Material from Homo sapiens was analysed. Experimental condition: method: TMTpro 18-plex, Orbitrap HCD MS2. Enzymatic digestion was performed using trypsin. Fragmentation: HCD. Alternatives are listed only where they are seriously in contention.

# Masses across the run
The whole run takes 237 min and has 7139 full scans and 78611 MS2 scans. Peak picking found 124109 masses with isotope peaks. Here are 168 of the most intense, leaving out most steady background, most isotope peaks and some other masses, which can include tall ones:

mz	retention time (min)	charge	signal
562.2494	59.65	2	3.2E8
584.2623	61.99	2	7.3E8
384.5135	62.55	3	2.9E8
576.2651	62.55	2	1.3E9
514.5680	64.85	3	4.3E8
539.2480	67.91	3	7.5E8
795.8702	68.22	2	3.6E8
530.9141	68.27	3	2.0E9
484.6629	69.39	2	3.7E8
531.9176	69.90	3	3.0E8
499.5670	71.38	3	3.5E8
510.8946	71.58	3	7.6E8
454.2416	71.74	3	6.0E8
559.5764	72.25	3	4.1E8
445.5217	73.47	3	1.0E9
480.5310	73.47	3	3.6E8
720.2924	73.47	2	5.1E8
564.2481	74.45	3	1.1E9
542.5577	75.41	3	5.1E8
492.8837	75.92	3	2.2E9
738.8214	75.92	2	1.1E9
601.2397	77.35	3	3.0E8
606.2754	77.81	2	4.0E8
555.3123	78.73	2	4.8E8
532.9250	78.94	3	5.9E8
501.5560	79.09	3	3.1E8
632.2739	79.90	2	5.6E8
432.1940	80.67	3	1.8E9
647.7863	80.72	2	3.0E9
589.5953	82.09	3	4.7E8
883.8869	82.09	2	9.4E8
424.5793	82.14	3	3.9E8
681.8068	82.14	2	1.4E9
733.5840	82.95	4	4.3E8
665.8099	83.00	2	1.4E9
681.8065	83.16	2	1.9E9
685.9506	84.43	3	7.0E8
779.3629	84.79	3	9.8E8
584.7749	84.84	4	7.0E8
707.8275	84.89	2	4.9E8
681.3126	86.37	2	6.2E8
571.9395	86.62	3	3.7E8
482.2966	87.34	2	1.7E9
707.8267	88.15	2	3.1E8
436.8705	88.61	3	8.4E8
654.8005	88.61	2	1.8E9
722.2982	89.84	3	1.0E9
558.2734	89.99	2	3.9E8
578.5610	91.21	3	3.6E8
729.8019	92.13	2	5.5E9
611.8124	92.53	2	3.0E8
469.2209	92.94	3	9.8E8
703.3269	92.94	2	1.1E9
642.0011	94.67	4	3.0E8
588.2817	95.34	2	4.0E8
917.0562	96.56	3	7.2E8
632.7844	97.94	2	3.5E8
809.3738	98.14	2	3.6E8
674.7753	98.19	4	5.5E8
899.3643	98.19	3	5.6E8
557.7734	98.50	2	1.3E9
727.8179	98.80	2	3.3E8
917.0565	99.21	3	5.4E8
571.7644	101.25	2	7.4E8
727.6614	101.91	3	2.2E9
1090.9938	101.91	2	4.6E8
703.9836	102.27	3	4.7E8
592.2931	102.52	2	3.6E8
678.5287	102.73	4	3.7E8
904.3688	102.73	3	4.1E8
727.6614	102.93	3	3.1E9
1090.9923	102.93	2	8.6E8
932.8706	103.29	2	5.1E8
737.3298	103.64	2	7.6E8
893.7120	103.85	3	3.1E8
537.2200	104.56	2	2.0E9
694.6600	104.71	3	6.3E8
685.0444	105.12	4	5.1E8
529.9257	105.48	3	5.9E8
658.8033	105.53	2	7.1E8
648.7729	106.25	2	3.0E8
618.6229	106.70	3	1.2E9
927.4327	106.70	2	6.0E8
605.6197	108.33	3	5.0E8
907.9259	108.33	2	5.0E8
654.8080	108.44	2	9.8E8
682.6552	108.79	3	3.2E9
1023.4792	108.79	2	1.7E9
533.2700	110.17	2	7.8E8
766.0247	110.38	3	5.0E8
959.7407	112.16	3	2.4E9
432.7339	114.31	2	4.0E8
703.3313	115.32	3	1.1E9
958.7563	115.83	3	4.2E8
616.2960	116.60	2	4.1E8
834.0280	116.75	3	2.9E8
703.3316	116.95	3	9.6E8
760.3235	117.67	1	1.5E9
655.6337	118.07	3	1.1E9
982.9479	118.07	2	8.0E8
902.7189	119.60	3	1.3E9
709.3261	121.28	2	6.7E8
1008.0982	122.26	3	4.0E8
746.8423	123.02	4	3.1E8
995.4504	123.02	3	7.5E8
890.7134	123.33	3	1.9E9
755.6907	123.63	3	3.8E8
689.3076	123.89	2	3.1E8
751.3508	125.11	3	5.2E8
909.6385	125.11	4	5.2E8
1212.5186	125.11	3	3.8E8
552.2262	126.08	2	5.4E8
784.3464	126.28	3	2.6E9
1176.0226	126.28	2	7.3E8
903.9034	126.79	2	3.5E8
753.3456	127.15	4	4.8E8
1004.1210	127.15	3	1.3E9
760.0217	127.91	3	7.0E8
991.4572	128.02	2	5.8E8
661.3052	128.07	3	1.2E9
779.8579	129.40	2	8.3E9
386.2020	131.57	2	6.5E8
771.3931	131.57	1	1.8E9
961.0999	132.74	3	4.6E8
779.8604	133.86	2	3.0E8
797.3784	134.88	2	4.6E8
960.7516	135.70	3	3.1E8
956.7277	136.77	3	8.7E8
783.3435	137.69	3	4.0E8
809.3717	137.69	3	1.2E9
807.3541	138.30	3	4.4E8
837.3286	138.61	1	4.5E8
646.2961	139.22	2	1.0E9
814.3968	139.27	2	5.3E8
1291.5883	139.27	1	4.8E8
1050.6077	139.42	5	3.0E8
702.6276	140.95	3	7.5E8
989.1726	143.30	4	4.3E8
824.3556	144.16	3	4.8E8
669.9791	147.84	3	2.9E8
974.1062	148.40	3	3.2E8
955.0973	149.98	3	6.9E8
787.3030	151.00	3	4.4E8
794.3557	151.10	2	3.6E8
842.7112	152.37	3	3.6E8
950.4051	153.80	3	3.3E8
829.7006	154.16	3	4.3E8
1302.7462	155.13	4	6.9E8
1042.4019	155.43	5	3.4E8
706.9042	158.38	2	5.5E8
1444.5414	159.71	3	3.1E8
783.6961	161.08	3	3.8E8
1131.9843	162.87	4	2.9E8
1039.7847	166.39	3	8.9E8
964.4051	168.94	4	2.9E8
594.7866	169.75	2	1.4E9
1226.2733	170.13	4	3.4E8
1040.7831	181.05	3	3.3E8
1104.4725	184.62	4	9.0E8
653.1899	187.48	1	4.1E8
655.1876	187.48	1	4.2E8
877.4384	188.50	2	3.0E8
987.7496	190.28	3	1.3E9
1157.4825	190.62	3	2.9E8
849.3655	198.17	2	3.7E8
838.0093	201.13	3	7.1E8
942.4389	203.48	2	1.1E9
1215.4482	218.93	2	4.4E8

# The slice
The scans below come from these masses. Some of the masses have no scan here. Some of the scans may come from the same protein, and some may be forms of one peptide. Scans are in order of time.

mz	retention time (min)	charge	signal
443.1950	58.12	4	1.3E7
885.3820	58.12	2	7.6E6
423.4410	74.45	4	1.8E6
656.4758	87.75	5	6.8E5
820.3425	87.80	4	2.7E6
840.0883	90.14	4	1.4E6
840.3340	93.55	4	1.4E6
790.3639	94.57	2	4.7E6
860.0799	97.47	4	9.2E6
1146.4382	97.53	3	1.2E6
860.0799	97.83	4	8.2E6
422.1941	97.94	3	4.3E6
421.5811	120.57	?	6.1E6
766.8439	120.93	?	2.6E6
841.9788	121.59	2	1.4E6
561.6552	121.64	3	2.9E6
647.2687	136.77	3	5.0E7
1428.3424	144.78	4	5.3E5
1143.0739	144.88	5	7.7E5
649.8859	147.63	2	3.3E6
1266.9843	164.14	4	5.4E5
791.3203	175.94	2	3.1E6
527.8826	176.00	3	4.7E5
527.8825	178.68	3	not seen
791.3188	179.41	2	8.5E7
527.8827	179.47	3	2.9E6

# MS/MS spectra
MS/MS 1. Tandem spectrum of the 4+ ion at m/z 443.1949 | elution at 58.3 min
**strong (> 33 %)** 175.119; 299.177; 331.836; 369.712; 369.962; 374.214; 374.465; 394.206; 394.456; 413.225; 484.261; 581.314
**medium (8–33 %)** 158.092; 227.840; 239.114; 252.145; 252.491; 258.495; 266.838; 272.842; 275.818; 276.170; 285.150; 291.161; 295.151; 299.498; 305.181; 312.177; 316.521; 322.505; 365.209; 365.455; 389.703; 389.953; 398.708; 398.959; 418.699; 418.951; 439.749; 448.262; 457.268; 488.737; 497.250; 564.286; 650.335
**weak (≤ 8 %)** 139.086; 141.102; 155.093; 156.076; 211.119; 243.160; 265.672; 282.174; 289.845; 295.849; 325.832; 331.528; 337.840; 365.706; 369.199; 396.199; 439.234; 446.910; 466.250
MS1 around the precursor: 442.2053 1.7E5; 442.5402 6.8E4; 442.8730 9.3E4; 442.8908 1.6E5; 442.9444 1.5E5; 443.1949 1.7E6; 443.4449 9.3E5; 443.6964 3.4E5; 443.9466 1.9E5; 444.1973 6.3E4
Plausible peptides:
1) (tmtpro)-S(ph)RS(ph)RAS(ph)PATHR: confident
Protein: Serine/arginine repetitive matrix protein 2 (SRRM2, Q9UQ35)
Peak assignments: 158.092 [y1-NH3], 175.119 [y1], 265.672 [b2-H3PO4^2+], 291.161 [y5^2+], 295.151 [y2-NH3], 312.177 [y2], 396.199 [y3-NH3], 413.225 [y3], 418.699 [parent-H3PO4^4+], 418.951 [parent-H3PO4^4+ M+1], 466.250 [y4-H2O], 484.261 [y4], 564.286 [y5-NH3], 581.314 [y5], 650.335 [y6-H3PO4]

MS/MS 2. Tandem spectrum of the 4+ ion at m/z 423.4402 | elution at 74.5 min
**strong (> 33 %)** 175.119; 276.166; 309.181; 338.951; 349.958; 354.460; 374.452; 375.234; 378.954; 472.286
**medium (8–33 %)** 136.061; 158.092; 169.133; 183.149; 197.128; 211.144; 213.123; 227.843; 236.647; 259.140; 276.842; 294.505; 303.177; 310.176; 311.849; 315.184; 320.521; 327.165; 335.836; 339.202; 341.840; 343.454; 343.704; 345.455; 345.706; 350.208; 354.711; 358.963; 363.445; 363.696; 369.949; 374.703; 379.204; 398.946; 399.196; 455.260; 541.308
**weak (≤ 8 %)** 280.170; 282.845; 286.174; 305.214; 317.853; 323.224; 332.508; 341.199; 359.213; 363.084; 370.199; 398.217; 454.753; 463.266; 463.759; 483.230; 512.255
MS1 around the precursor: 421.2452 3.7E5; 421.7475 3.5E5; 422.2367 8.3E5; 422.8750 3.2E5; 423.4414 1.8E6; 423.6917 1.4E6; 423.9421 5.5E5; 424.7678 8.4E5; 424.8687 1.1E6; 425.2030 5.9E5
Plausible peptides:
1) (tmtpro)-S(ph)RS(ph)RTS(ph)PVTR: tentative
2) (tmtpro)-S(ph)RSRT(ph)S(ph)PVTR: doubtful
3) (tmtpro)-SRS(ph)RT(ph)S(ph)PVTR: doubtful
The doubt is over which residue is modified.
Protein: Serine/arginine repetitive matrix protein 2 (SRRM2, Q9UQ35)
Peak assignments (top candidate): 158.092 [y1-NH3], 175.119 [y1], 236.647 [y4^2+], 259.140 [y2-NH3], 276.166 [y2], 305.214 [intact tag], 375.234 [y3], 398.946 [parent-H3PO4^4+], 399.196 [parent-H3PO4^4+ M+1], 455.260 [y4-NH3], 472.286 [y4], 483.230 [y8-H3PO4^2+], 541.308 [y5-H3PO4]

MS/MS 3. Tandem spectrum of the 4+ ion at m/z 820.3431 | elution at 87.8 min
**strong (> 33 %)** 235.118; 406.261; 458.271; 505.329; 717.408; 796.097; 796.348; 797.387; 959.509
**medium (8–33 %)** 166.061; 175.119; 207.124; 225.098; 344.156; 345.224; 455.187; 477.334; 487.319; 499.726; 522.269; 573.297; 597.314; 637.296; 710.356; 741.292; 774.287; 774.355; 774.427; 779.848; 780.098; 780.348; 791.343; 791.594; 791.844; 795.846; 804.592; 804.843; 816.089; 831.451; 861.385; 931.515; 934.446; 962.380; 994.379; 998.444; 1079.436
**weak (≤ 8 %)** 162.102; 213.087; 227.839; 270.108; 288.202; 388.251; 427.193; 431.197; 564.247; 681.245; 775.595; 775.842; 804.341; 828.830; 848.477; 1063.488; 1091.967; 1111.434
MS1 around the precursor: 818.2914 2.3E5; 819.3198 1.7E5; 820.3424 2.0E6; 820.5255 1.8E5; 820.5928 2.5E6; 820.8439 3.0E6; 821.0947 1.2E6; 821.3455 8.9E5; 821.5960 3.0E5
Plausible peptides:
1) (tmtpro)-TVPN(deam)GGQPHS(ph)EDDSSEEEHSHDSM(ox)IR: fairly confident
Protein: REST corepressor 2 (RCOR2, Q8IZ40)
Peak assignments: 175.119 [y1], 207.124 [PH-CO internal], 213.087 [PN(deam) internal], 225.098 [HS internal], 235.118 [PH internal], 270.108 [PN(deam)G internal], 288.202 [y2], 406.261 [b1], 431.197 [y7^2+], 455.187 [PN(deam)GGQ internal], 458.271 [y4-CH4SO], 477.334 [a2], 487.319 [b2-H2O], 499.726 [y8^2+], 505.329 [b2], 522.269 [y4], 564.247 [y9^2+], 573.297 [y5-CH4SO], 597.314 [b9^2+], 637.296 [y5], 710.356 [y6-CH4SO], 717.408 [b4], 774.355 [y6], 774.427 [b5], 795.846 [parent-H3PO4^4+], 796.097 [parent-H3PO4^4+ M+1], 796.348 [parent-H3PO4^4+ M+2], 797.387 [y7-CH4SO], 804.341 [parent-CH4SO^4+], 804.592 [parent-CH4SO^4+ M+1], 804.843 [parent-CH4SO^4+ M+2], 816.089 [parent-NH3^4+], 828.830 [y14-H2O^2+], 831.451 [b6], 861.385 [y7], 931.515 [a7], 934.446 [y8-CH4SO], 959.509 [b7], 994.379 [y17-H3PO4^2+], 998.444 [y8], 1063.488 [y9-CH4SO], 1091.967 [b18-H3PO4^2+], 1111.434 [y19-H3PO4^2+]

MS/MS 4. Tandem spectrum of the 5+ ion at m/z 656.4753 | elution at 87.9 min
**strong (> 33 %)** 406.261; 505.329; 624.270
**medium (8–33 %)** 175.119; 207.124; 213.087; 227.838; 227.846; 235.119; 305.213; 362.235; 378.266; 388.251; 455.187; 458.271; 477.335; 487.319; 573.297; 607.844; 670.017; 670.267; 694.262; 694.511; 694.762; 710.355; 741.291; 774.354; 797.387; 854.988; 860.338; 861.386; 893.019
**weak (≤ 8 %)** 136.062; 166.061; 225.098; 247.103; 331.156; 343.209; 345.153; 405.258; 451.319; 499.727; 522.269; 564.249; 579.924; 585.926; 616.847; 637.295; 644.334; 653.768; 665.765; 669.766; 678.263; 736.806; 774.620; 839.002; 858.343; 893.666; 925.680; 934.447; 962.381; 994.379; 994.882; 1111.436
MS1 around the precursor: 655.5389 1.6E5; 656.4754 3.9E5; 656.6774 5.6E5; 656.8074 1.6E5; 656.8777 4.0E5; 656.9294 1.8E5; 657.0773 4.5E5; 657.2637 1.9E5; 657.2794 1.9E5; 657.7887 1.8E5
The same neutral mass as scan 3, in a different charge state and at about the same time. Shared peaks include scan 3's b2, y1, y4, y5, y6, y7, y8^2+ and y9^2+.
Plausible peptides:
1) (tmtpro)-TVPN(deam)GGQPHS(ph)EDDSSEEEHSHDSM(ox)IR: leaning
2) (tmtpro)-TVPNGGQ(deam)PHS(ph)EDDSSEEEHSHDSM(ox)IR: doubtful
Protein: REST corepressor 2 (RCOR2, Q8IZ40)
Peak assignments (top candidate): 175.119 [y1], 305.213 [intact tag], 378.266 [a1], 406.261 [b1], 455.187 [PN(deam)GGQ internal], 458.271 [y4-CH4SO], 477.335 [a2], 487.319 [b2-H2O], 499.727 [y8^2+], 505.329 [b2], 522.269 [y4], 564.249 [y9^2+], 573.297 [y5-CH4SO], 637.295 [y5], 710.355 [y6-CH4SO], 736.806 [y12^2+], 774.354 [y6], 797.387 [y7-CH4SO], 861.386 [y7], 934.447 [y8-CH4SO], 994.379 [y17-H3PO4^2+], 994.882 [y17-H3PO4^2+ M+1], 1111.436 [y19-H3PO4^2+]

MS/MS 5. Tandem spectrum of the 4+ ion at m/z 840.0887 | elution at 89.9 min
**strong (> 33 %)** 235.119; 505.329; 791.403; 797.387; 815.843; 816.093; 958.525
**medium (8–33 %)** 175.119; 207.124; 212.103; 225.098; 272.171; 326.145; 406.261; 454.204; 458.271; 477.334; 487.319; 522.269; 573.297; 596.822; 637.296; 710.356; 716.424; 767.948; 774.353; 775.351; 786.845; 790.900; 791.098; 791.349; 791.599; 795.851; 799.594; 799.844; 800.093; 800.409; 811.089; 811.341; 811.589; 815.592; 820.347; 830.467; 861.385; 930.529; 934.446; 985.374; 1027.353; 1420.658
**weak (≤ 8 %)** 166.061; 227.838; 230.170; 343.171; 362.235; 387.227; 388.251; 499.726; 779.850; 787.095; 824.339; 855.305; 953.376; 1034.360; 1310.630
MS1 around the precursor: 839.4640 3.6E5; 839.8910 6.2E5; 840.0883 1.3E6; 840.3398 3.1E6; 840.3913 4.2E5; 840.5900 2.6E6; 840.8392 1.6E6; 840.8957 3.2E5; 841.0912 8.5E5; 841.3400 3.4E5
Plausible peptides:
1) (tmtpro)-TVPNGGQPHSEDDS(ph)S(ph)EEEHSHDSM(ox)IR: tentative
2) (tmtpro)-TVPNGGQPHS(ph)EDDS(ph)SEEEHSHDSM(ox)IR: doubtful
3) (tmtpro)-TVPNGGQPHS(ph)EDDSS(ph)EEEHSHDSM(ox)IR: doubtful
The doubt is over which residue is modified.
Protein: REST corepressor 2 (RCOR2, Q8IZ40)
Peak assignments (top candidate): 175.119 [y1], 326.145 [PNGG internal], 406.261 [b1], 454.204 [PNGGQ internal], 458.271 [y4-CH4SO], 477.334 [a2], 487.319 [b2-H2O], 499.726 [y8^2+], 505.329 [b2], 522.269 [y4], 573.297 [y5-CH4SO], 596.822 [b9^2+], 637.296 [y5], 710.356 [y6-CH4SO], 716.424 [b4], 774.353 [y6], 797.387 [y7-CH4SO], 815.592 [parent-H3PO4^4+], 815.843 [parent-H3PO4^4+ M+1], 816.093 [parent-H3PO4^4+ M+2], 830.467 [b6], 861.385 [y7], 930.529 [a7], 934.446 [y8-CH4SO], 958.525 [b7], 1034.360 [y17-H3PO4^2+]

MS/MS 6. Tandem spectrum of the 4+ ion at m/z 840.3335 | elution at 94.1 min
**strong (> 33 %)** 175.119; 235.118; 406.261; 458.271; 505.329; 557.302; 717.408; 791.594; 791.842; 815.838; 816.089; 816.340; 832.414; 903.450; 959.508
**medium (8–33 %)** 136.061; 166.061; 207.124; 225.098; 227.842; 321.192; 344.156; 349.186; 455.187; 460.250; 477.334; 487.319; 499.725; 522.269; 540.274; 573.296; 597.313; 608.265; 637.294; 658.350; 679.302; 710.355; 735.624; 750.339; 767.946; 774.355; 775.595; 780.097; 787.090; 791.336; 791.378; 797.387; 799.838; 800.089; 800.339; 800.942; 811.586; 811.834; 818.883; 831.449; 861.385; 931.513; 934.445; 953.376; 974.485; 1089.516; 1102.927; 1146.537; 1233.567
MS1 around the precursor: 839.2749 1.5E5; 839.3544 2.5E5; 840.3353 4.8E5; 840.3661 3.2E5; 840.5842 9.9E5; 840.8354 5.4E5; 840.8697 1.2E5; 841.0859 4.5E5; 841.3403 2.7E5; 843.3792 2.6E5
Compared with scan 3, this peptide measures about 79.96 Da heavier. Recurring here: that scan's b7, b9^2+, y1, y4, y5, y6, y7 and y8^2+.
Plausible peptides:
1) (tmtpro)-TVPN(deam)GGQPHS(ph)EDDS(ph)SEEEHSHDSM(ox)IR: fairly confident
Protein: REST corepressor 2 (RCOR2, Q8IZ40)
Peak assignments: 175.119 [y1], 406.261 [b1], 455.187 [PN(deam)GGQ internal], 458.271 [y4-CH4SO], 477.334 [a2], 487.319 [b2-H2O], 499.725 [y8^2+], 505.329 [b2], 522.269 [y4], 573.296 [y5-CH4SO], 597.313 [b9^2+], 637.294 [y5], 710.355 [y6-CH4SO], 717.408 [b4], 774.355 [y6], 797.387 [y7-CH4SO], 815.838 [parent-H3PO4^4+], 816.089 [parent-H3PO4^4+ M+1], 816.340 [parent-H3PO4^4+ M+2], 831.449 [b6], 861.385 [y7], 931.513 [a7], 934.445 [y8-CH4SO], 959.508 [b7]

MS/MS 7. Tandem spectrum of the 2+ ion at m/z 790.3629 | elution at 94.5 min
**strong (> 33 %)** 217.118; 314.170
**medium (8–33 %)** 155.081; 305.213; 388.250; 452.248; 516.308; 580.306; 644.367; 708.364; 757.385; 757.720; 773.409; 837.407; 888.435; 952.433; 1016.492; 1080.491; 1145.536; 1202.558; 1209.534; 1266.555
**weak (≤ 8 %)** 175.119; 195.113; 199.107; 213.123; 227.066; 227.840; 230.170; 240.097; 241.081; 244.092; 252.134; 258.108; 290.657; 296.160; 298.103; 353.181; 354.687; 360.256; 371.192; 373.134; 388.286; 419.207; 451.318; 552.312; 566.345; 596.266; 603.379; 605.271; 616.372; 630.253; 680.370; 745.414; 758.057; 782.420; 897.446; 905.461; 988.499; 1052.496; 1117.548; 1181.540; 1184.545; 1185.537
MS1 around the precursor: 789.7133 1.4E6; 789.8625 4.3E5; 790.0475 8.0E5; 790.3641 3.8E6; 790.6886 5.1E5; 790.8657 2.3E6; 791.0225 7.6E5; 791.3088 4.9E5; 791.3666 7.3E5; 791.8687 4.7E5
Plausible peptides:
1) (tmtpro)-M(ox)QQEDQEGPPT: confident
Protein: DnaJ homolog subfamily C member 17 (DNAJC17, Q9NVM6)
Peak assignments: 155.081 [GP internal], 195.113 [PP internal], 199.107 [y2-H2O], 217.118 [y2], 240.097 [QE-H2O internal], 244.092 [DQ internal], 252.134 [GPP internal], 258.108 [QE internal], 296.160 [y3-H2O], 305.213 [intact tag], 314.170 [y3], 353.181 [y4-H2O], 371.192 [y4], 373.134 [QED internal], 452.248 [b1], 516.308 [b2-CH4SO], 552.312 [a2], 580.306 [b2], 644.367 [b3-CH4SO], 680.370 [a3], 708.364 [b3], 773.409 [b4-CH4SO], 837.407 [b4], 888.435 [b5-CH4SO], 952.433 [b5], 1016.492 [b6-CH4SO], 1052.496 [a6], 1080.491 [b6], 1145.536 [b7-CH4SO], 1181.540 [a7], 1202.558 [b8-CH4SO], 1209.534 [b7], 1266.555 [b8]

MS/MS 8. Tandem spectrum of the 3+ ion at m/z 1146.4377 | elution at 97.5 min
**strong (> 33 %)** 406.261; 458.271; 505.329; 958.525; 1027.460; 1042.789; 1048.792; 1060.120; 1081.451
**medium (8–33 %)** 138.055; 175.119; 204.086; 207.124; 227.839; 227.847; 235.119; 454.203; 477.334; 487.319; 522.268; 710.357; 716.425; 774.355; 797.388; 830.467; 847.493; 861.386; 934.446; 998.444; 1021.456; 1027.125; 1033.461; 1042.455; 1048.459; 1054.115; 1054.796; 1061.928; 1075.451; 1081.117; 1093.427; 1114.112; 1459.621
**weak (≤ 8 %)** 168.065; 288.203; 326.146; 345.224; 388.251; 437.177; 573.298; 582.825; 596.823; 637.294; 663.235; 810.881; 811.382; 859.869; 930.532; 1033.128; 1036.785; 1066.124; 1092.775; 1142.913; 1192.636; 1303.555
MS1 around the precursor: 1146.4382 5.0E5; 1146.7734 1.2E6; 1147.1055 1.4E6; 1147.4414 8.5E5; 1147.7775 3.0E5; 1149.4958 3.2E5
Against scan 6, the neutral mass is about 78.99 Da heavier. Recurring here: that scan's b1, b2, y1, y4, y5, y6 and y7.
Plausible peptides:
1) (tmtpro)-TVPNGGQPHS(ph)EDDS(ph)S(ph)EEEHSHDSM(ox)IR: fairly confident
Protein: REST corepressor 2 (RCOR2, Q8IZ40)
Peak assignments: 175.119 [y1], 288.203 [y2], 326.146 [PNGG internal], 406.261 [b1], 454.203 [PNGGQ internal], 458.271 [y4-CH4SO], 477.334 [a2], 487.319 [b2-H2O], 505.329 [b2], 522.268 [y4], 573.298 [y5-CH4SO], 596.823 [b9^2+], 637.294 [y5], 710.357 [y6-CH4SO], 716.425 [b4], 774.355 [y6], 797.388 [y7-CH4SO], 810.881 [b13-H3PO4^2+], 811.382 [b13-H3PO4^2+ M+1], 830.467 [b6], 859.869 [b13^2+], 861.386 [y7], 930.532 [a7], 934.446 [y8-CH4SO], 958.525 [b7], 998.444 [y8], 1192.636 [b9]

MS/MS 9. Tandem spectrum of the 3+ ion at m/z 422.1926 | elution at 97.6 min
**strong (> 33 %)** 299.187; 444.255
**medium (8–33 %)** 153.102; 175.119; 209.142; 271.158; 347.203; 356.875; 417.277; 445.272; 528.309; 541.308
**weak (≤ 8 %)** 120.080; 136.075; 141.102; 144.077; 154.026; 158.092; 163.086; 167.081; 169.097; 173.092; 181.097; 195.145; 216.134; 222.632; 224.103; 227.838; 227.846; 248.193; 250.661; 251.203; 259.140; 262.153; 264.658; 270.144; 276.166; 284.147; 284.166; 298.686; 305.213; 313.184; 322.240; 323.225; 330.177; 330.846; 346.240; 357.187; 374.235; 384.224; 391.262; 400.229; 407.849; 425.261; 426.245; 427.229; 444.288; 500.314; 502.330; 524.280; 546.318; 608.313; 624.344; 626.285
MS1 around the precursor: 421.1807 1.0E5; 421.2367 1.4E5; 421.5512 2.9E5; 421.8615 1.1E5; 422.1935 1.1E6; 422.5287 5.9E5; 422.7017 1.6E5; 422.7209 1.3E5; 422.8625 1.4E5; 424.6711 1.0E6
Plausible peptides:
1) (tmtpro)-S(ph)AT(ph)PPATR: confident
Protein: Serine/arginine repetitive matrix protein 2 (SRRM2, Q9UQ35)
Peak assignments: 141.102 [PA-CO internal], 158.092 [y1-NH3], 169.097 [PA internal], 173.092 [AT internal], 175.119 [y1], 222.632 [y4^2+], 259.140 [y2-NH3], 262.153 [y5-H2O^2+], 270.144 [PAT internal], 271.158 [y5^2+], 276.166 [y2], 305.213 [intact tag], 330.177 [y3-NH3], 347.203 [y3], 426.245 [y4-H2O], 427.229 [y4-NH3], 444.255 [y4], 445.272 [b2-H3PO4], 524.280 [y5-NH3], 541.308 [y5], 624.344 [y6-H3PO4], 626.285 [b3-H3PO4]

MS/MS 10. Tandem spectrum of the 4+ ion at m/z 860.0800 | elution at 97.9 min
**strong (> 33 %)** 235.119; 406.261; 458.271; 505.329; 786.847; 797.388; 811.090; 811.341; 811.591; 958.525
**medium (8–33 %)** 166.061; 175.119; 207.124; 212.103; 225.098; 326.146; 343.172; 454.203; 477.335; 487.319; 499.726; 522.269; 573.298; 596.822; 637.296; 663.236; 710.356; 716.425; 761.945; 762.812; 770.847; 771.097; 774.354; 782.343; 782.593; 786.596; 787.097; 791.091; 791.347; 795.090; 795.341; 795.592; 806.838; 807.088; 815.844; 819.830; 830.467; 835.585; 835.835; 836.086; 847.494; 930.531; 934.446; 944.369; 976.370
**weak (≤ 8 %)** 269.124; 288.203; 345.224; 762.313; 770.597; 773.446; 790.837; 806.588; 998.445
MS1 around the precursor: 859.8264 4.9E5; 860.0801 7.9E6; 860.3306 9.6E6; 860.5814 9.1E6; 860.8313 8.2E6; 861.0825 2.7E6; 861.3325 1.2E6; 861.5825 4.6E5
Same neutral mass as scan 8, in a different charge state and at about the same time. Shared peaks include scan 8's b7, b9^2+, y1, y2, y4, y5, y6 and y8.
Plausible peptides:
1) (tmtpro)-TVPNGGQPHS(ph)EDDS(ph)S(ph)EEEHSHDSM(ox)IR: fairly confident
Protein: REST corepressor 2 (RCOR2, Q8IZ40)
Peak assignments: 175.119 [y1], 269.124 [PNG internal], 288.203 [y2], 326.146 [PNGG internal], 406.261 [b1], 454.203 [PNGGQ internal], 458.271 [y4-CH4SO], 477.335 [a2], 487.319 [b2-H2O], 499.726 [y8^2+], 505.329 [b2], 522.269 [y4], 573.298 [y5-CH4SO], 596.822 [b9^2+], 637.296 [y5], 710.356 [y6-CH4SO], 716.425 [b4], 773.446 [b5], 774.354 [y6], 797.388 [y7-CH4SO], 830.467 [b6], 835.585 [parent-H3PO4^4+], 835.835 [parent-H3PO4^4+ M+1], 836.086 [parent-H3PO4^4+ M+2], 930.531 [a7], 934.446 [y8-CH4SO], 958.525 [b7], 998.445 [y8]

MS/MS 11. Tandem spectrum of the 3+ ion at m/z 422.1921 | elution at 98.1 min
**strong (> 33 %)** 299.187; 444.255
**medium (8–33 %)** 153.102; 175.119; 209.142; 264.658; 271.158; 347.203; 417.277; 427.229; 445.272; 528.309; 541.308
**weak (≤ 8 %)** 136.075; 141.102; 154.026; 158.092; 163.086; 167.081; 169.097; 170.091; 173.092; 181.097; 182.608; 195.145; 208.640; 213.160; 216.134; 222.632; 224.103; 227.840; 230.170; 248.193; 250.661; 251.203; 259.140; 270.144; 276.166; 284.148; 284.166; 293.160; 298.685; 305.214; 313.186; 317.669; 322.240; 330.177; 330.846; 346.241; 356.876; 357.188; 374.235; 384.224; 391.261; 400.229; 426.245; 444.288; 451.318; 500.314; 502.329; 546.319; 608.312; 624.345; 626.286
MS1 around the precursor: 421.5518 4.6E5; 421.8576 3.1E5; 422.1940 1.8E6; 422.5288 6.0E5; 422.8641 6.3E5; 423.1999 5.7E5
Same precursor as scan 9. Recurring here: scan 9's y1, y2, y3, y4, y4^2+, y5 and y5^2+.
Plausible peptides:
1) (tmtpro)-S(ph)AT(ph)PPATR: confident
Protein: Serine/arginine repetitive matrix protein 2 (SRRM2, Q9UQ35)
Peak assignments: 141.102 [PA-CO internal], 158.092 [y1-NH3], 169.097 [PA internal], 173.092 [AT internal], 175.119 [y1], 222.632 [y4^2+], 259.140 [y2-NH3], 270.144 [PAT internal], 271.158 [y5^2+], 276.166 [y2], 305.214 [intact tag], 330.177 [y3-NH3], 347.203 [y3], 426.245 [y4-H2O], 427.229 [y4-NH3], 444.255 [y4], 445.272 [b2-H3PO4], 541.308 [y5], 624.345 [y6-H3PO4], 626.286 [b3-H3PO4]

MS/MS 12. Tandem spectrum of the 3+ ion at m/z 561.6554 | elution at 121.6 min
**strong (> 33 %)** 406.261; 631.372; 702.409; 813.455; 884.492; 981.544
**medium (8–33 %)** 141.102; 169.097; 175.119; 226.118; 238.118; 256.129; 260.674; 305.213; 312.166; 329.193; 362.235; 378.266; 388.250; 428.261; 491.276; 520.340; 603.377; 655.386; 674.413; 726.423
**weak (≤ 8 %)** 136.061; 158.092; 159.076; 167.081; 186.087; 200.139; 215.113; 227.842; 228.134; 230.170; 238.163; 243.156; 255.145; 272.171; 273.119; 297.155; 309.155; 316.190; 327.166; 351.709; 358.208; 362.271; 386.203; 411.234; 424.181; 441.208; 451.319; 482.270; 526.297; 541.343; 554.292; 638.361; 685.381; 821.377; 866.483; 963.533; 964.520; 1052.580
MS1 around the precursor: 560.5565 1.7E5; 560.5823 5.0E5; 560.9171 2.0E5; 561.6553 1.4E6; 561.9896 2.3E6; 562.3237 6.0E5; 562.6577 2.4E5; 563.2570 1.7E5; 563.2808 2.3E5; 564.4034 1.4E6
Plausible peptides:
1) (tmtpro)-TPQAPASANLVGPR: confident
Protein: Serine/arginine repetitive matrix protein 2 (SRRM2, Q9UQ35)
Peak assignments: 141.102 [AP-CO internal], 158.092 [y1-NH3], 159.076 [AS internal], 169.097 [AP internal], 175.119 [y1], 186.087 [AN internal], 200.139 [NL-CO internal], 226.118 [PQ internal], 228.134 [NL internal], 238.118 [PAS-H2O internal], 255.145 [y2-NH3], 256.129 [PAS internal], 272.171 [y2], 273.119 [SAN internal], 297.155 [PQA internal], 305.213 [intact tag], 312.166 [y3-NH3], 327.166 [APAS internal], 329.193 [y3], 378.266 [a1], 386.203 [SANL internal], 406.261 [b1], 411.234 [y4-NH3], 428.261 [y4], 441.208 [PASAN internal], 482.270 [y10-H2O^2+], 491.276 [y10^2+], 541.343 [y5], 554.292 [PASANL internal], 603.377 [a3], 631.372 [b3], 638.361 [y6-NH3], 655.386 [y6], 674.413 [a4], 685.381 [b4-NH3], 702.409 [b4], 726.423 [y7], 813.455 [y8], 866.483 [y9-H2O], 884.492 [y9], 963.533 [y10-H2O], 964.520 [y10-NH3], 981.544 [y10], 1052.580 [y11]

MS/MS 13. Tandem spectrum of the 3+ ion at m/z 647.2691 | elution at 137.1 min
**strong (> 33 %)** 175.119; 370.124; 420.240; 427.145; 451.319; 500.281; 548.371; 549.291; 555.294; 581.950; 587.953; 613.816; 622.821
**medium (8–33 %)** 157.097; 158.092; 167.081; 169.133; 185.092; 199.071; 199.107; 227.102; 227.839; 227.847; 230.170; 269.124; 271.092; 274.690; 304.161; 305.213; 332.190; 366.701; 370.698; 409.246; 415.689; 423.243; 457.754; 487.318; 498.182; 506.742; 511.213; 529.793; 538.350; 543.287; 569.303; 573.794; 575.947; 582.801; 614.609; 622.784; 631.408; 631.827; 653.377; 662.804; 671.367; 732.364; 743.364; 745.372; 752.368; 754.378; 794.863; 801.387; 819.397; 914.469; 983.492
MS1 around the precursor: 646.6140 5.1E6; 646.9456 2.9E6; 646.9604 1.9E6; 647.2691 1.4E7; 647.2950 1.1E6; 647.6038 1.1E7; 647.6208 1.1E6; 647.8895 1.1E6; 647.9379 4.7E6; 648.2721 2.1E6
Plausible peptides:
1) (tmtpro)-DSRS(ph)LS(ph)YS(ph)PVER: fairly confident
2) (tmtpro)-DS(ph)RSLS(ph)YS(ph)PVER: doubtful
The doubt is over which residue is modified.
Protein: Serine/arginine repetitive matrix protein 2 (SRRM2, Q9UQ35)
Peak assignments (top candidate): 158.092 [y1-NH3], 175.119 [y1], 304.161 [y2], 305.213 [intact tag], 332.190 [b3^2+], 366.701 [b4-H3PO4^2+], 415.689 [b4^2+], 420.240 [b1], 423.243 [b5-H3PO4^2+], 500.281 [y4], 506.742 [b6-H3PO4^2+], 569.303 [y5-H3PO4], 614.609 [parent-H3PO4^3+], 732.364 [y6-H3PO4]

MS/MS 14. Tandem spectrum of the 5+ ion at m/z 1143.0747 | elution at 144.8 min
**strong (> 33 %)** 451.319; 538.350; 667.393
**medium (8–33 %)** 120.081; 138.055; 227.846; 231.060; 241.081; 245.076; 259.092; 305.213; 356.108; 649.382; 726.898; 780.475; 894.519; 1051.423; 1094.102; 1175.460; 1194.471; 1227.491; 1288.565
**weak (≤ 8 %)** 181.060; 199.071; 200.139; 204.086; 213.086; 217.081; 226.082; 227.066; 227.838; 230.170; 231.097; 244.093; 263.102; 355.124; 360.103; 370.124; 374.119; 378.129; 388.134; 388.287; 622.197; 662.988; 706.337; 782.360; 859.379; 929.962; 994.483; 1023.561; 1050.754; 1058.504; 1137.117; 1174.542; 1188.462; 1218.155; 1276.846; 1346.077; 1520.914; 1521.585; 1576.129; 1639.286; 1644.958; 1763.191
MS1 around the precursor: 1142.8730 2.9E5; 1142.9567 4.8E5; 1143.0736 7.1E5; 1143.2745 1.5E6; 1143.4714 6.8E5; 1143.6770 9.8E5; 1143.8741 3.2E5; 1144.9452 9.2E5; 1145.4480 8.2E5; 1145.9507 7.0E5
Plausible peptides:
1) (tmtpro)-K(tmtpro)GREEEDM(ox)EEEEN(deam)DDDDDDDDEEDGVFDDEDEEEENIESK(tmtpro): tentative
2) (tmtpro)-K(tmtpro)GREEEDM(ox)EEEENDDDDDDDDEEDGVFDDEDEEEENIESK(tmtpro) isolated at M+1: doubtful
The extra dalton could be deamidation or an isotope peak.
Protein: RNA-binding protein 28 (RBM28, Q9NW13), if the peptide is right
Peak assignments (top candidate): 120.081 [F immonium], 199.071 [ES-H2O internal], 217.081 [ES internal], 226.082 [EN-H2O internal], 227.066 [ED-H2O internal], 231.060 [N(deam)D internal], 231.097 [EE-CO internal], 241.081 [EE-H2O internal], 244.093 [EN internal], 245.076 [ED internal], 259.092 [EE internal], 263.102 [FD internal], 305.213 [intact tag], 356.108 [EED-H2O internal], 360.103 [EN(deam)D internal], 370.124 [EEE-H2O internal], 374.119 [EED internal], 378.129 [FDD internal], 388.134 [EEE internal], 451.319 [y1], 538.350 [y2], 649.382 [y3-H2O], 662.988 [b11^3+], 667.393 [y3], 726.898 [b7^2+], 780.475 [y4], 859.379 [b16^3+], 894.519 [y5], 1023.561 [y6], 1058.504 [b12^2+], 1094.102 [b22^3+], 1137.117 [b23^3+], 1175.460 [b24^3+], 1194.471 [b25^3+], 1227.491 [b26^3+], 1288.565 [b16^2+], 1346.077 [b17^2+], 1576.129 [b21^2+]

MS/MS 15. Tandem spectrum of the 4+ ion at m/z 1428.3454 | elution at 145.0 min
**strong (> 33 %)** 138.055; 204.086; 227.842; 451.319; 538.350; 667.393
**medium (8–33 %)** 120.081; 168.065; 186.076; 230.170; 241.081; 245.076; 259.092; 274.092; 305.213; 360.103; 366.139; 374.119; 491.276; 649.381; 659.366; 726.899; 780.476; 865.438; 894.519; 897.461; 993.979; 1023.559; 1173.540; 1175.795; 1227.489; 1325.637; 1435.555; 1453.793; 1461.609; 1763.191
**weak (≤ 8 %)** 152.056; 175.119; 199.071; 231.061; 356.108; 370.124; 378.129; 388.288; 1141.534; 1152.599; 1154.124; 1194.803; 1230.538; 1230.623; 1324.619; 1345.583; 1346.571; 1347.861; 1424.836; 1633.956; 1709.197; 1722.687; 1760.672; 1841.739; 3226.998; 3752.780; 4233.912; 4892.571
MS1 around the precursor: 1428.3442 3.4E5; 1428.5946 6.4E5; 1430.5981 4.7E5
Plausible peptides:
1) (tmtpro)-K(tmtpro)GREEEDM(ox)EEEENDDDDDDDDEEDGVFDDEDEEEENIESK(tmtpro): fairly confident
Protein: RNA-binding protein 28 (RBM28, Q9NW13)
Peak assignments: 120.081 [F immonium], 305.213 [intact tag], 356.108 [EED-H2O internal], 360.103 [DDE internal], 374.119 [EED internal], 378.129 [FDD internal], 451.319 [y1], 538.350 [y2], 649.381 [y3-H2O], 667.393 [y3], 726.899 [b7^2+], 780.476 [y4], 894.519 [y5], 993.979 [b11^2+], 1023.559 [y6], 1152.599 [y7], 1230.538 [b15^2+], 1345.583 [b17^2+]

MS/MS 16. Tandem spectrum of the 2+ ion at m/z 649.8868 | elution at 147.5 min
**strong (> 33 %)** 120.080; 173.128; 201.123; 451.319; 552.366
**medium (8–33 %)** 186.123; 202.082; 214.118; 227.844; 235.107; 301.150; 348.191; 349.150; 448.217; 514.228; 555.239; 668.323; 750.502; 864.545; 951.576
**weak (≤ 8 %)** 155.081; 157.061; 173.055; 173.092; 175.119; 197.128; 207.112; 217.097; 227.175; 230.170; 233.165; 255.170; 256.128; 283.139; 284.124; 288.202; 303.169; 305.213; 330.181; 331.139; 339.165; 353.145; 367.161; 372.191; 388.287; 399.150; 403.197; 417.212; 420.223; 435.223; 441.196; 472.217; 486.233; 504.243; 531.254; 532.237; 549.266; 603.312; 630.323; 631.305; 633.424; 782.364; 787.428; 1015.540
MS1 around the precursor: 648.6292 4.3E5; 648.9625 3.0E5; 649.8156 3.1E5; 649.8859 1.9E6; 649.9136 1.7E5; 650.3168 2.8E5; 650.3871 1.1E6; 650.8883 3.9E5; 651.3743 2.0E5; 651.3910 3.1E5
Plausible peptides:
1) SLFSNVVTK(tmtpro): confident
Protein: Bifunctional purine biosynthesis protein ATIC (ATIC, P31939)
Peak assignments: 120.080 [F immonium], 173.128 [a2], 186.123 [NV-CO internal], 201.123 [b2], 202.082 [SN internal], 207.112 [FS-CO internal], 214.118 [NV internal], 217.097 [FS-H2O internal], 235.107 [FS internal], 283.139 [SNV-H2O internal], 301.150 [SNV internal], 305.213 [intact tag], 330.181 [b3-H2O], 331.139 [FSN-H2O internal], 348.191 [b3], 349.150 [FSN internal], 417.212 [b4-H2O], 435.223 [b4], 448.217 [FSNV internal], 451.319 [y1], 531.254 [b5-H2O], 532.237 [b5-NH3], 549.266 [b5], 552.366 [y2], 630.323 [b6-H2O], 631.305 [b6-NH3], 633.424 [y3-H2O], 750.502 [y4], 864.545 [y5], 951.576 [y6]

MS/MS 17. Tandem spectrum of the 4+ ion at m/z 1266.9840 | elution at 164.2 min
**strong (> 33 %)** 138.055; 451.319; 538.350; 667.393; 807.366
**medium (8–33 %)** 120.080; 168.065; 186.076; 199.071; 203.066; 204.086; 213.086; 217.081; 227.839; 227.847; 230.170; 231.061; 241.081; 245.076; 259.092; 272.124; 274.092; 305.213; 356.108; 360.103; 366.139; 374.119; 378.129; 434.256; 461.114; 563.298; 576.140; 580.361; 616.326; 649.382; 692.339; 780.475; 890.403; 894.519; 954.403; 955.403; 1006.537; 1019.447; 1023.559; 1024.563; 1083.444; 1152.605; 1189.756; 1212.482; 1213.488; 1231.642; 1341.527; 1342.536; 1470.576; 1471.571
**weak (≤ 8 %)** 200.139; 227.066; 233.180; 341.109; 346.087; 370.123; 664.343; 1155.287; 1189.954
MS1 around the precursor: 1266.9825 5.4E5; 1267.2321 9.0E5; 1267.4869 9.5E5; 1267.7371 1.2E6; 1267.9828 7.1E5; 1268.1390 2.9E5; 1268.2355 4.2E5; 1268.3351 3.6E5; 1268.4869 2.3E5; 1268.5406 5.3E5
Against scan 15, this peptide measures about 645.45 Da lighter. The peaks in common include that scan's y1, y2, y3, y4, y5, y6 and y7.
Plausible peptides:
1) (tmtpro)-EEEDM(ox)EEEENDDDDDDDDEEDGVFDDEDEEEENIESK(tmtpro): fairly confident
Protein: RNA-binding protein 28 (RBM28, Q9NW13)
Peak assignments: 120.080 [F immonium], 199.071 [ES-H2O internal], 203.066 [DD-CO internal], 217.081 [ES internal], 227.066 [ED-H2O internal], 231.061 [DD internal], 241.081 [EE-H2O internal], 245.076 [ED internal], 259.092 [EE internal], 272.124 [DGV internal], 305.213 [intact tag], 346.087 [DDD internal], 356.108 [EED-H2O internal], 360.103 [DDE internal], 374.119 [EED internal], 378.129 [FDD internal], 434.256 [b1], 451.319 [y1], 461.114 [DDDD internal], 538.350 [y2], 563.298 [b2], 649.382 [y3-H2O], 664.343 [a3], 667.393 [y3], 692.339 [b3], 780.475 [y4], 807.366 [b4], 890.403 [b5-CH4SO], 894.519 [y5], 954.403 [b5], 955.403 [b5 M+1], 1006.537 [y6-NH3], 1019.447 [b6-CH4SO], 1023.559 [y6], 1024.563 [y6 M+1], 1083.444 [b6], 1152.605 [y7], 1212.482 [b7], 1213.488 [b7 M+1], 1341.527 [b8], 1342.536 [b8 M+1], 1470.576 [b9], 1471.571 [b9 M+1]

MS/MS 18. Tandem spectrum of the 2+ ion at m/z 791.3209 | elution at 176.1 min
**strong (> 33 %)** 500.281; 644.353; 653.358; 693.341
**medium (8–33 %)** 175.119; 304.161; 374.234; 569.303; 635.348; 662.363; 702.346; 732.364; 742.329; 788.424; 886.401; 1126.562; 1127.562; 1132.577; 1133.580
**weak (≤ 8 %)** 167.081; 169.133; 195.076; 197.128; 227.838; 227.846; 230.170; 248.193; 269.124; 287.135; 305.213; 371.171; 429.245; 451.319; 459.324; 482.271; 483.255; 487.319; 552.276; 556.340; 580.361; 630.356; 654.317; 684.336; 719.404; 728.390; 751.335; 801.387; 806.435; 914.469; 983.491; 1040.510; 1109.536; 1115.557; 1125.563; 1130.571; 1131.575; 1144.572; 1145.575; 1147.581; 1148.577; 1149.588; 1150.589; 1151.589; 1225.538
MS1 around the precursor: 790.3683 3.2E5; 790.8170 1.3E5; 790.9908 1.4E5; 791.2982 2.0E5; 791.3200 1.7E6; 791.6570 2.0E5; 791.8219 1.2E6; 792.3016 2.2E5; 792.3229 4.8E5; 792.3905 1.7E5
Relative to scan 13, this peptide measures about 358.16 Da lighter. Recurring here: scan 13's y1, y2 and y4.
Plausible peptides:
1) (tmtpro)-S(ph)LS(ph)YS(ph)PVER: confident
Protein: Serine/arginine repetitive matrix protein 2 (SRRM2, Q9UQ35)
Peak assignments: 175.119 [y1], 287.135 [y2-NH3], 304.161 [y2], 305.213 [intact tag], 482.271 [y4-H2O], 483.255 [y4-NH3], 487.319 [b2-H3PO4], 500.281 [y4], 569.303 [y5-H3PO4], 654.317 [b3-H3PO4], 732.364 [y6-H3PO4], 742.329 [parent-H3PO4^2+]

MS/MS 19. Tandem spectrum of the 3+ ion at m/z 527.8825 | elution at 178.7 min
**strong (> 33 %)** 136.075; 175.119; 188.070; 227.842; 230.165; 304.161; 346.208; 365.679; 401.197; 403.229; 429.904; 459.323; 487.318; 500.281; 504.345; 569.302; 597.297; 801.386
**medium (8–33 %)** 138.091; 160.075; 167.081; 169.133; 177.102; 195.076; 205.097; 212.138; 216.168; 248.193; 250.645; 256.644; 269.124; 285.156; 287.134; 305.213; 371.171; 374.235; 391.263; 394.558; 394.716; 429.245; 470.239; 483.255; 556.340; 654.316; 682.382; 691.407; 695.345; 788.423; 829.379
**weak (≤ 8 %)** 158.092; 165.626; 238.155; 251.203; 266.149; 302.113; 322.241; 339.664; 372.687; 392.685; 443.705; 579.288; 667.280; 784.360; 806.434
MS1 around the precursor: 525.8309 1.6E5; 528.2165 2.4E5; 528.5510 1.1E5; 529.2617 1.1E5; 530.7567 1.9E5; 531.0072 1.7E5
Same neutral mass as scan 18, at another charge, but 3 min later. Recurring here: that scan's y1, y2 and y4.
Plausible peptides:
1) (tmtpro)-S(ph)LS(ph)YS(ph)PVER: fairly confident
2) (tmtpro)-S(ph)LSY(ph)S(ph)PVER: doubtful
The doubt is over which residue is modified.
Protein: Serine/arginine repetitive matrix protein 2 (SRRM2, Q9UQ35)
Peak assignments (top candidate): 136.075 [Y immonium], 158.092 [y1-NH3], 175.119 [y1], 250.645 [y4^2+], 285.156 [y5-H3PO4^2+], 287.134 [y2-NH3], 304.161 [y2], 305.213 [intact tag], 403.229 [y3], 483.255 [y4-NH3], 487.318 [b2-H3PO4], 500.281 [y4], 569.302 [y5-H3PO4], 654.316 [b3-H3PO4], 667.280 [y5]

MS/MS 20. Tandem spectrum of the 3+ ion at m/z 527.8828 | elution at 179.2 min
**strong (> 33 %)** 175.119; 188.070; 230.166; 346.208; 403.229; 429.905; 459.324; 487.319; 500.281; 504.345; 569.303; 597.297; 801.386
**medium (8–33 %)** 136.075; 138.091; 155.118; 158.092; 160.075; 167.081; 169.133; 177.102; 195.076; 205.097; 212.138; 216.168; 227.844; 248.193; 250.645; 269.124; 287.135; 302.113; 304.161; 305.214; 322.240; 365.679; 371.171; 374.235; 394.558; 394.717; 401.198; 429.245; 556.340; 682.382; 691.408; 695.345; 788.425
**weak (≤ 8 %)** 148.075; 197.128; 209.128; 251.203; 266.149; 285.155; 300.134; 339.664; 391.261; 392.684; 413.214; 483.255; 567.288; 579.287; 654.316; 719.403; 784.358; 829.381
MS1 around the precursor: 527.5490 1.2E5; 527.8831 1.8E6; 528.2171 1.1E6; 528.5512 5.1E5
Same neutral mass as scan 18, in a different charge state, but 3 min later. The peaks in common include that scan's y1, y2 and y4.
Plausible peptides:
1) (tmtpro)-S(ph)LS(ph)YS(ph)PVER: fairly confident
2) (tmtpro)-S(ph)LSY(ph)S(ph)PVER: doubtful
The doubt is over which residue is modified.
Protein: Serine/arginine repetitive matrix protein 2 (SRRM2, Q9UQ35)
Peak assignments (top candidate): 136.075 [Y immonium], 158.092 [y1-NH3], 175.119 [y1], 250.645 [y4^2+], 285.155 [y5-H3PO4^2+], 287.135 [y2-NH3], 304.161 [y2], 305.214 [intact tag], 403.229 [y3], 483.255 [y4-NH3], 487.319 [b2-H3PO4], 500.281 [y4], 567.288 [b2-H2O], 569.303 [y5-H3PO4], 654.316 [b3-H3PO4]

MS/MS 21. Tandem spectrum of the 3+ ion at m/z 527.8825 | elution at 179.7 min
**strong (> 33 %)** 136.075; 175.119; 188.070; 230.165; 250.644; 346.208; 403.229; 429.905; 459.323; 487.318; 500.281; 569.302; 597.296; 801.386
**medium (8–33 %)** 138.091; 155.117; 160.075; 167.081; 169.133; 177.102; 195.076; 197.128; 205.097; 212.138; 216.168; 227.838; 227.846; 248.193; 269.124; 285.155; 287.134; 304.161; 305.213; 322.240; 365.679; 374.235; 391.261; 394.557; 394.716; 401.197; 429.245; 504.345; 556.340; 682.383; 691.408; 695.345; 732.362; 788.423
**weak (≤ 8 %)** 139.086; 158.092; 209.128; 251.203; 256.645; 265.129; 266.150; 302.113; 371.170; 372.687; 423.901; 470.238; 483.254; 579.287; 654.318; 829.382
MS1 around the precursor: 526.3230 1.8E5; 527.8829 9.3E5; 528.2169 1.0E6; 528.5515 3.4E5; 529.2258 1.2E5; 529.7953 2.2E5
Same precursor as scan 19. The peaks in common include scan 19's y1, y2, y3, y4 and y4^2+.
Plausible peptides:
1) (tmtpro)-S(ph)LS(ph)YS(ph)PVER: fairly confident
Protein: Serine/arginine repetitive matrix protein 2 (SRRM2, Q9UQ35)
Peak assignments: 136.075 [Y immonium], 158.092 [y1-NH3], 175.119 [y1], 250.644 [y4^2+], 285.155 [y5-H3PO4^2+], 287.134 [y2-NH3], 304.161 [y2], 305.213 [intact tag], 403.229 [y3], 483.254 [y4-NH3], 487.318 [b2-H3PO4], 500.281 [y4], 569.302 [y5-H3PO4], 654.318 [b3-H3PO4], 732.362 [y6-H3PO4]

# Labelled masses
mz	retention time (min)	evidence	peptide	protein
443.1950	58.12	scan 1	(tmtpro)-S(ph)RS(ph)RAS(ph)PATHR	SRRM2
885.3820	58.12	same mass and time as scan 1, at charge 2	(tmtpro)-S(ph)RS(ph)RAS(ph)PATHR	SRRM2
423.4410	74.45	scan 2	(tmtpro)-S(ph)RS(ph)RTS(ph)PVTR (site uncertain)	SRRM2
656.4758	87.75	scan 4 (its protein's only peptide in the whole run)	(tmtpro)-TVPN(deam)GGQPHS(ph)EDDSSEEEHSHDSM(ox)IR (uncertain)	RCOR2 (rests on one peptide)
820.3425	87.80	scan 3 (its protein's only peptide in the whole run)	(tmtpro)-TVPN(deam)GGQPHS(ph)EDDSSEEEHSHDSM(ox)IR	RCOR2 (rests on one peptide)
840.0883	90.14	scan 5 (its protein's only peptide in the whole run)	(tmtpro)-TVPNGGQPHSEDDS(ph)S(ph)EEEHSHDSM(ox)IR (site uncertain)	RCOR2 (rests on one peptide)
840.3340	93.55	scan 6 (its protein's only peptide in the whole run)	(tmtpro)-TVPN(deam)GGQPHS(ph)EDDS(ph)SEEEHSHDSM(ox)IR	RCOR2 (rests on one peptide)
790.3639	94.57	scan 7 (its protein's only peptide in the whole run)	(tmtpro)-M(ox)QQEDQEGPPT	DNAJC17 (rests on one peptide)
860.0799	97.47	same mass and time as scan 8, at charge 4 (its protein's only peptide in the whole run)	(tmtpro)-TVPNGGQPHS(ph)EDDS(ph)S(ph)EEEHSHDSM(ox)IR	RCOR2 (rests on one peptide)
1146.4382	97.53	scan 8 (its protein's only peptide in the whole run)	(tmtpro)-TVPNGGQPHS(ph)EDDS(ph)S(ph)EEEHSHDSM(ox)IR	RCOR2 (rests on one peptide)
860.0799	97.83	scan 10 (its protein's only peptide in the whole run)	(tmtpro)-TVPNGGQPHS(ph)EDDS(ph)S(ph)EEEHSHDSM(ox)IR	RCOR2 (rests on one peptide)
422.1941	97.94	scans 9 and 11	(tmtpro)-S(ph)AT(ph)PPATR	SRRM2
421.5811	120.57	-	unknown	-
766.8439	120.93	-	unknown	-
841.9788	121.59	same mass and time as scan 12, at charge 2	(tmtpro)-TPQAPASANLVGPR	SRRM2
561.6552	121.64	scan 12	(tmtpro)-TPQAPASANLVGPR	SRRM2
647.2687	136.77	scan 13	(tmtpro)-DSRS(ph)LS(ph)YS(ph)PVER (site uncertain)	SRRM2
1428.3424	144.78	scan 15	(tmtpro)-K(tmtpro)GREEEDM(ox)EEEENDDDDDDDDEEDGVFDDEDEEEENIESK(tmtpro)	RBM28
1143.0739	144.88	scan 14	(tmtpro)-K(tmtpro)GREEEDM(ox)EEEEN(deam)DDDDDDDDEEDGVFDDEDEEEENIESK(tmtpro) (uncertain)	RBM28, if the peptide is right
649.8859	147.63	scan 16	SLFSNVVTK(tmtpro)	ATIC
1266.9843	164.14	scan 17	(tmtpro)-EEEDM(ox)EEEENDDDDDDDDEEDGVFDDEDEEEENIESK(tmtpro)	RBM28
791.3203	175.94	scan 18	(tmtpro)-S(ph)LS(ph)YS(ph)PVER	SRRM2
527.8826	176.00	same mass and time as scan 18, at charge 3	(tmtpro)-S(ph)LS(ph)YS(ph)PVER	SRRM2
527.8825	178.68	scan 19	(tmtpro)-S(ph)LS(ph)YS(ph)PVER (site uncertain)	SRRM2
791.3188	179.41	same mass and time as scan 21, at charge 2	(tmtpro)-S(ph)LS(ph)YS(ph)PVER	SRRM2
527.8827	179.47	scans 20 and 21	(tmtpro)-S(ph)LS(ph)YS(ph)PVER	SRRM2

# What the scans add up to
- Scans 1, 2, 9, 11, 12, 13, 18, 19, 20 and 21: 6 peptides of Serine/arginine repetitive matrix protein 2 (SRRM2, Q9UQ35). These scans cover residues 1864-1874, 1982-1991, 2090-2097, 2329-2342 and 2687-2698 of its 2752 residues.
- Scans 15 and 17: 2 peptides of RNA-binding protein 28 (RBM28, Q9NW13). These scans cover residues 221-260 of its 759 residues. Scan 14 may belong here too.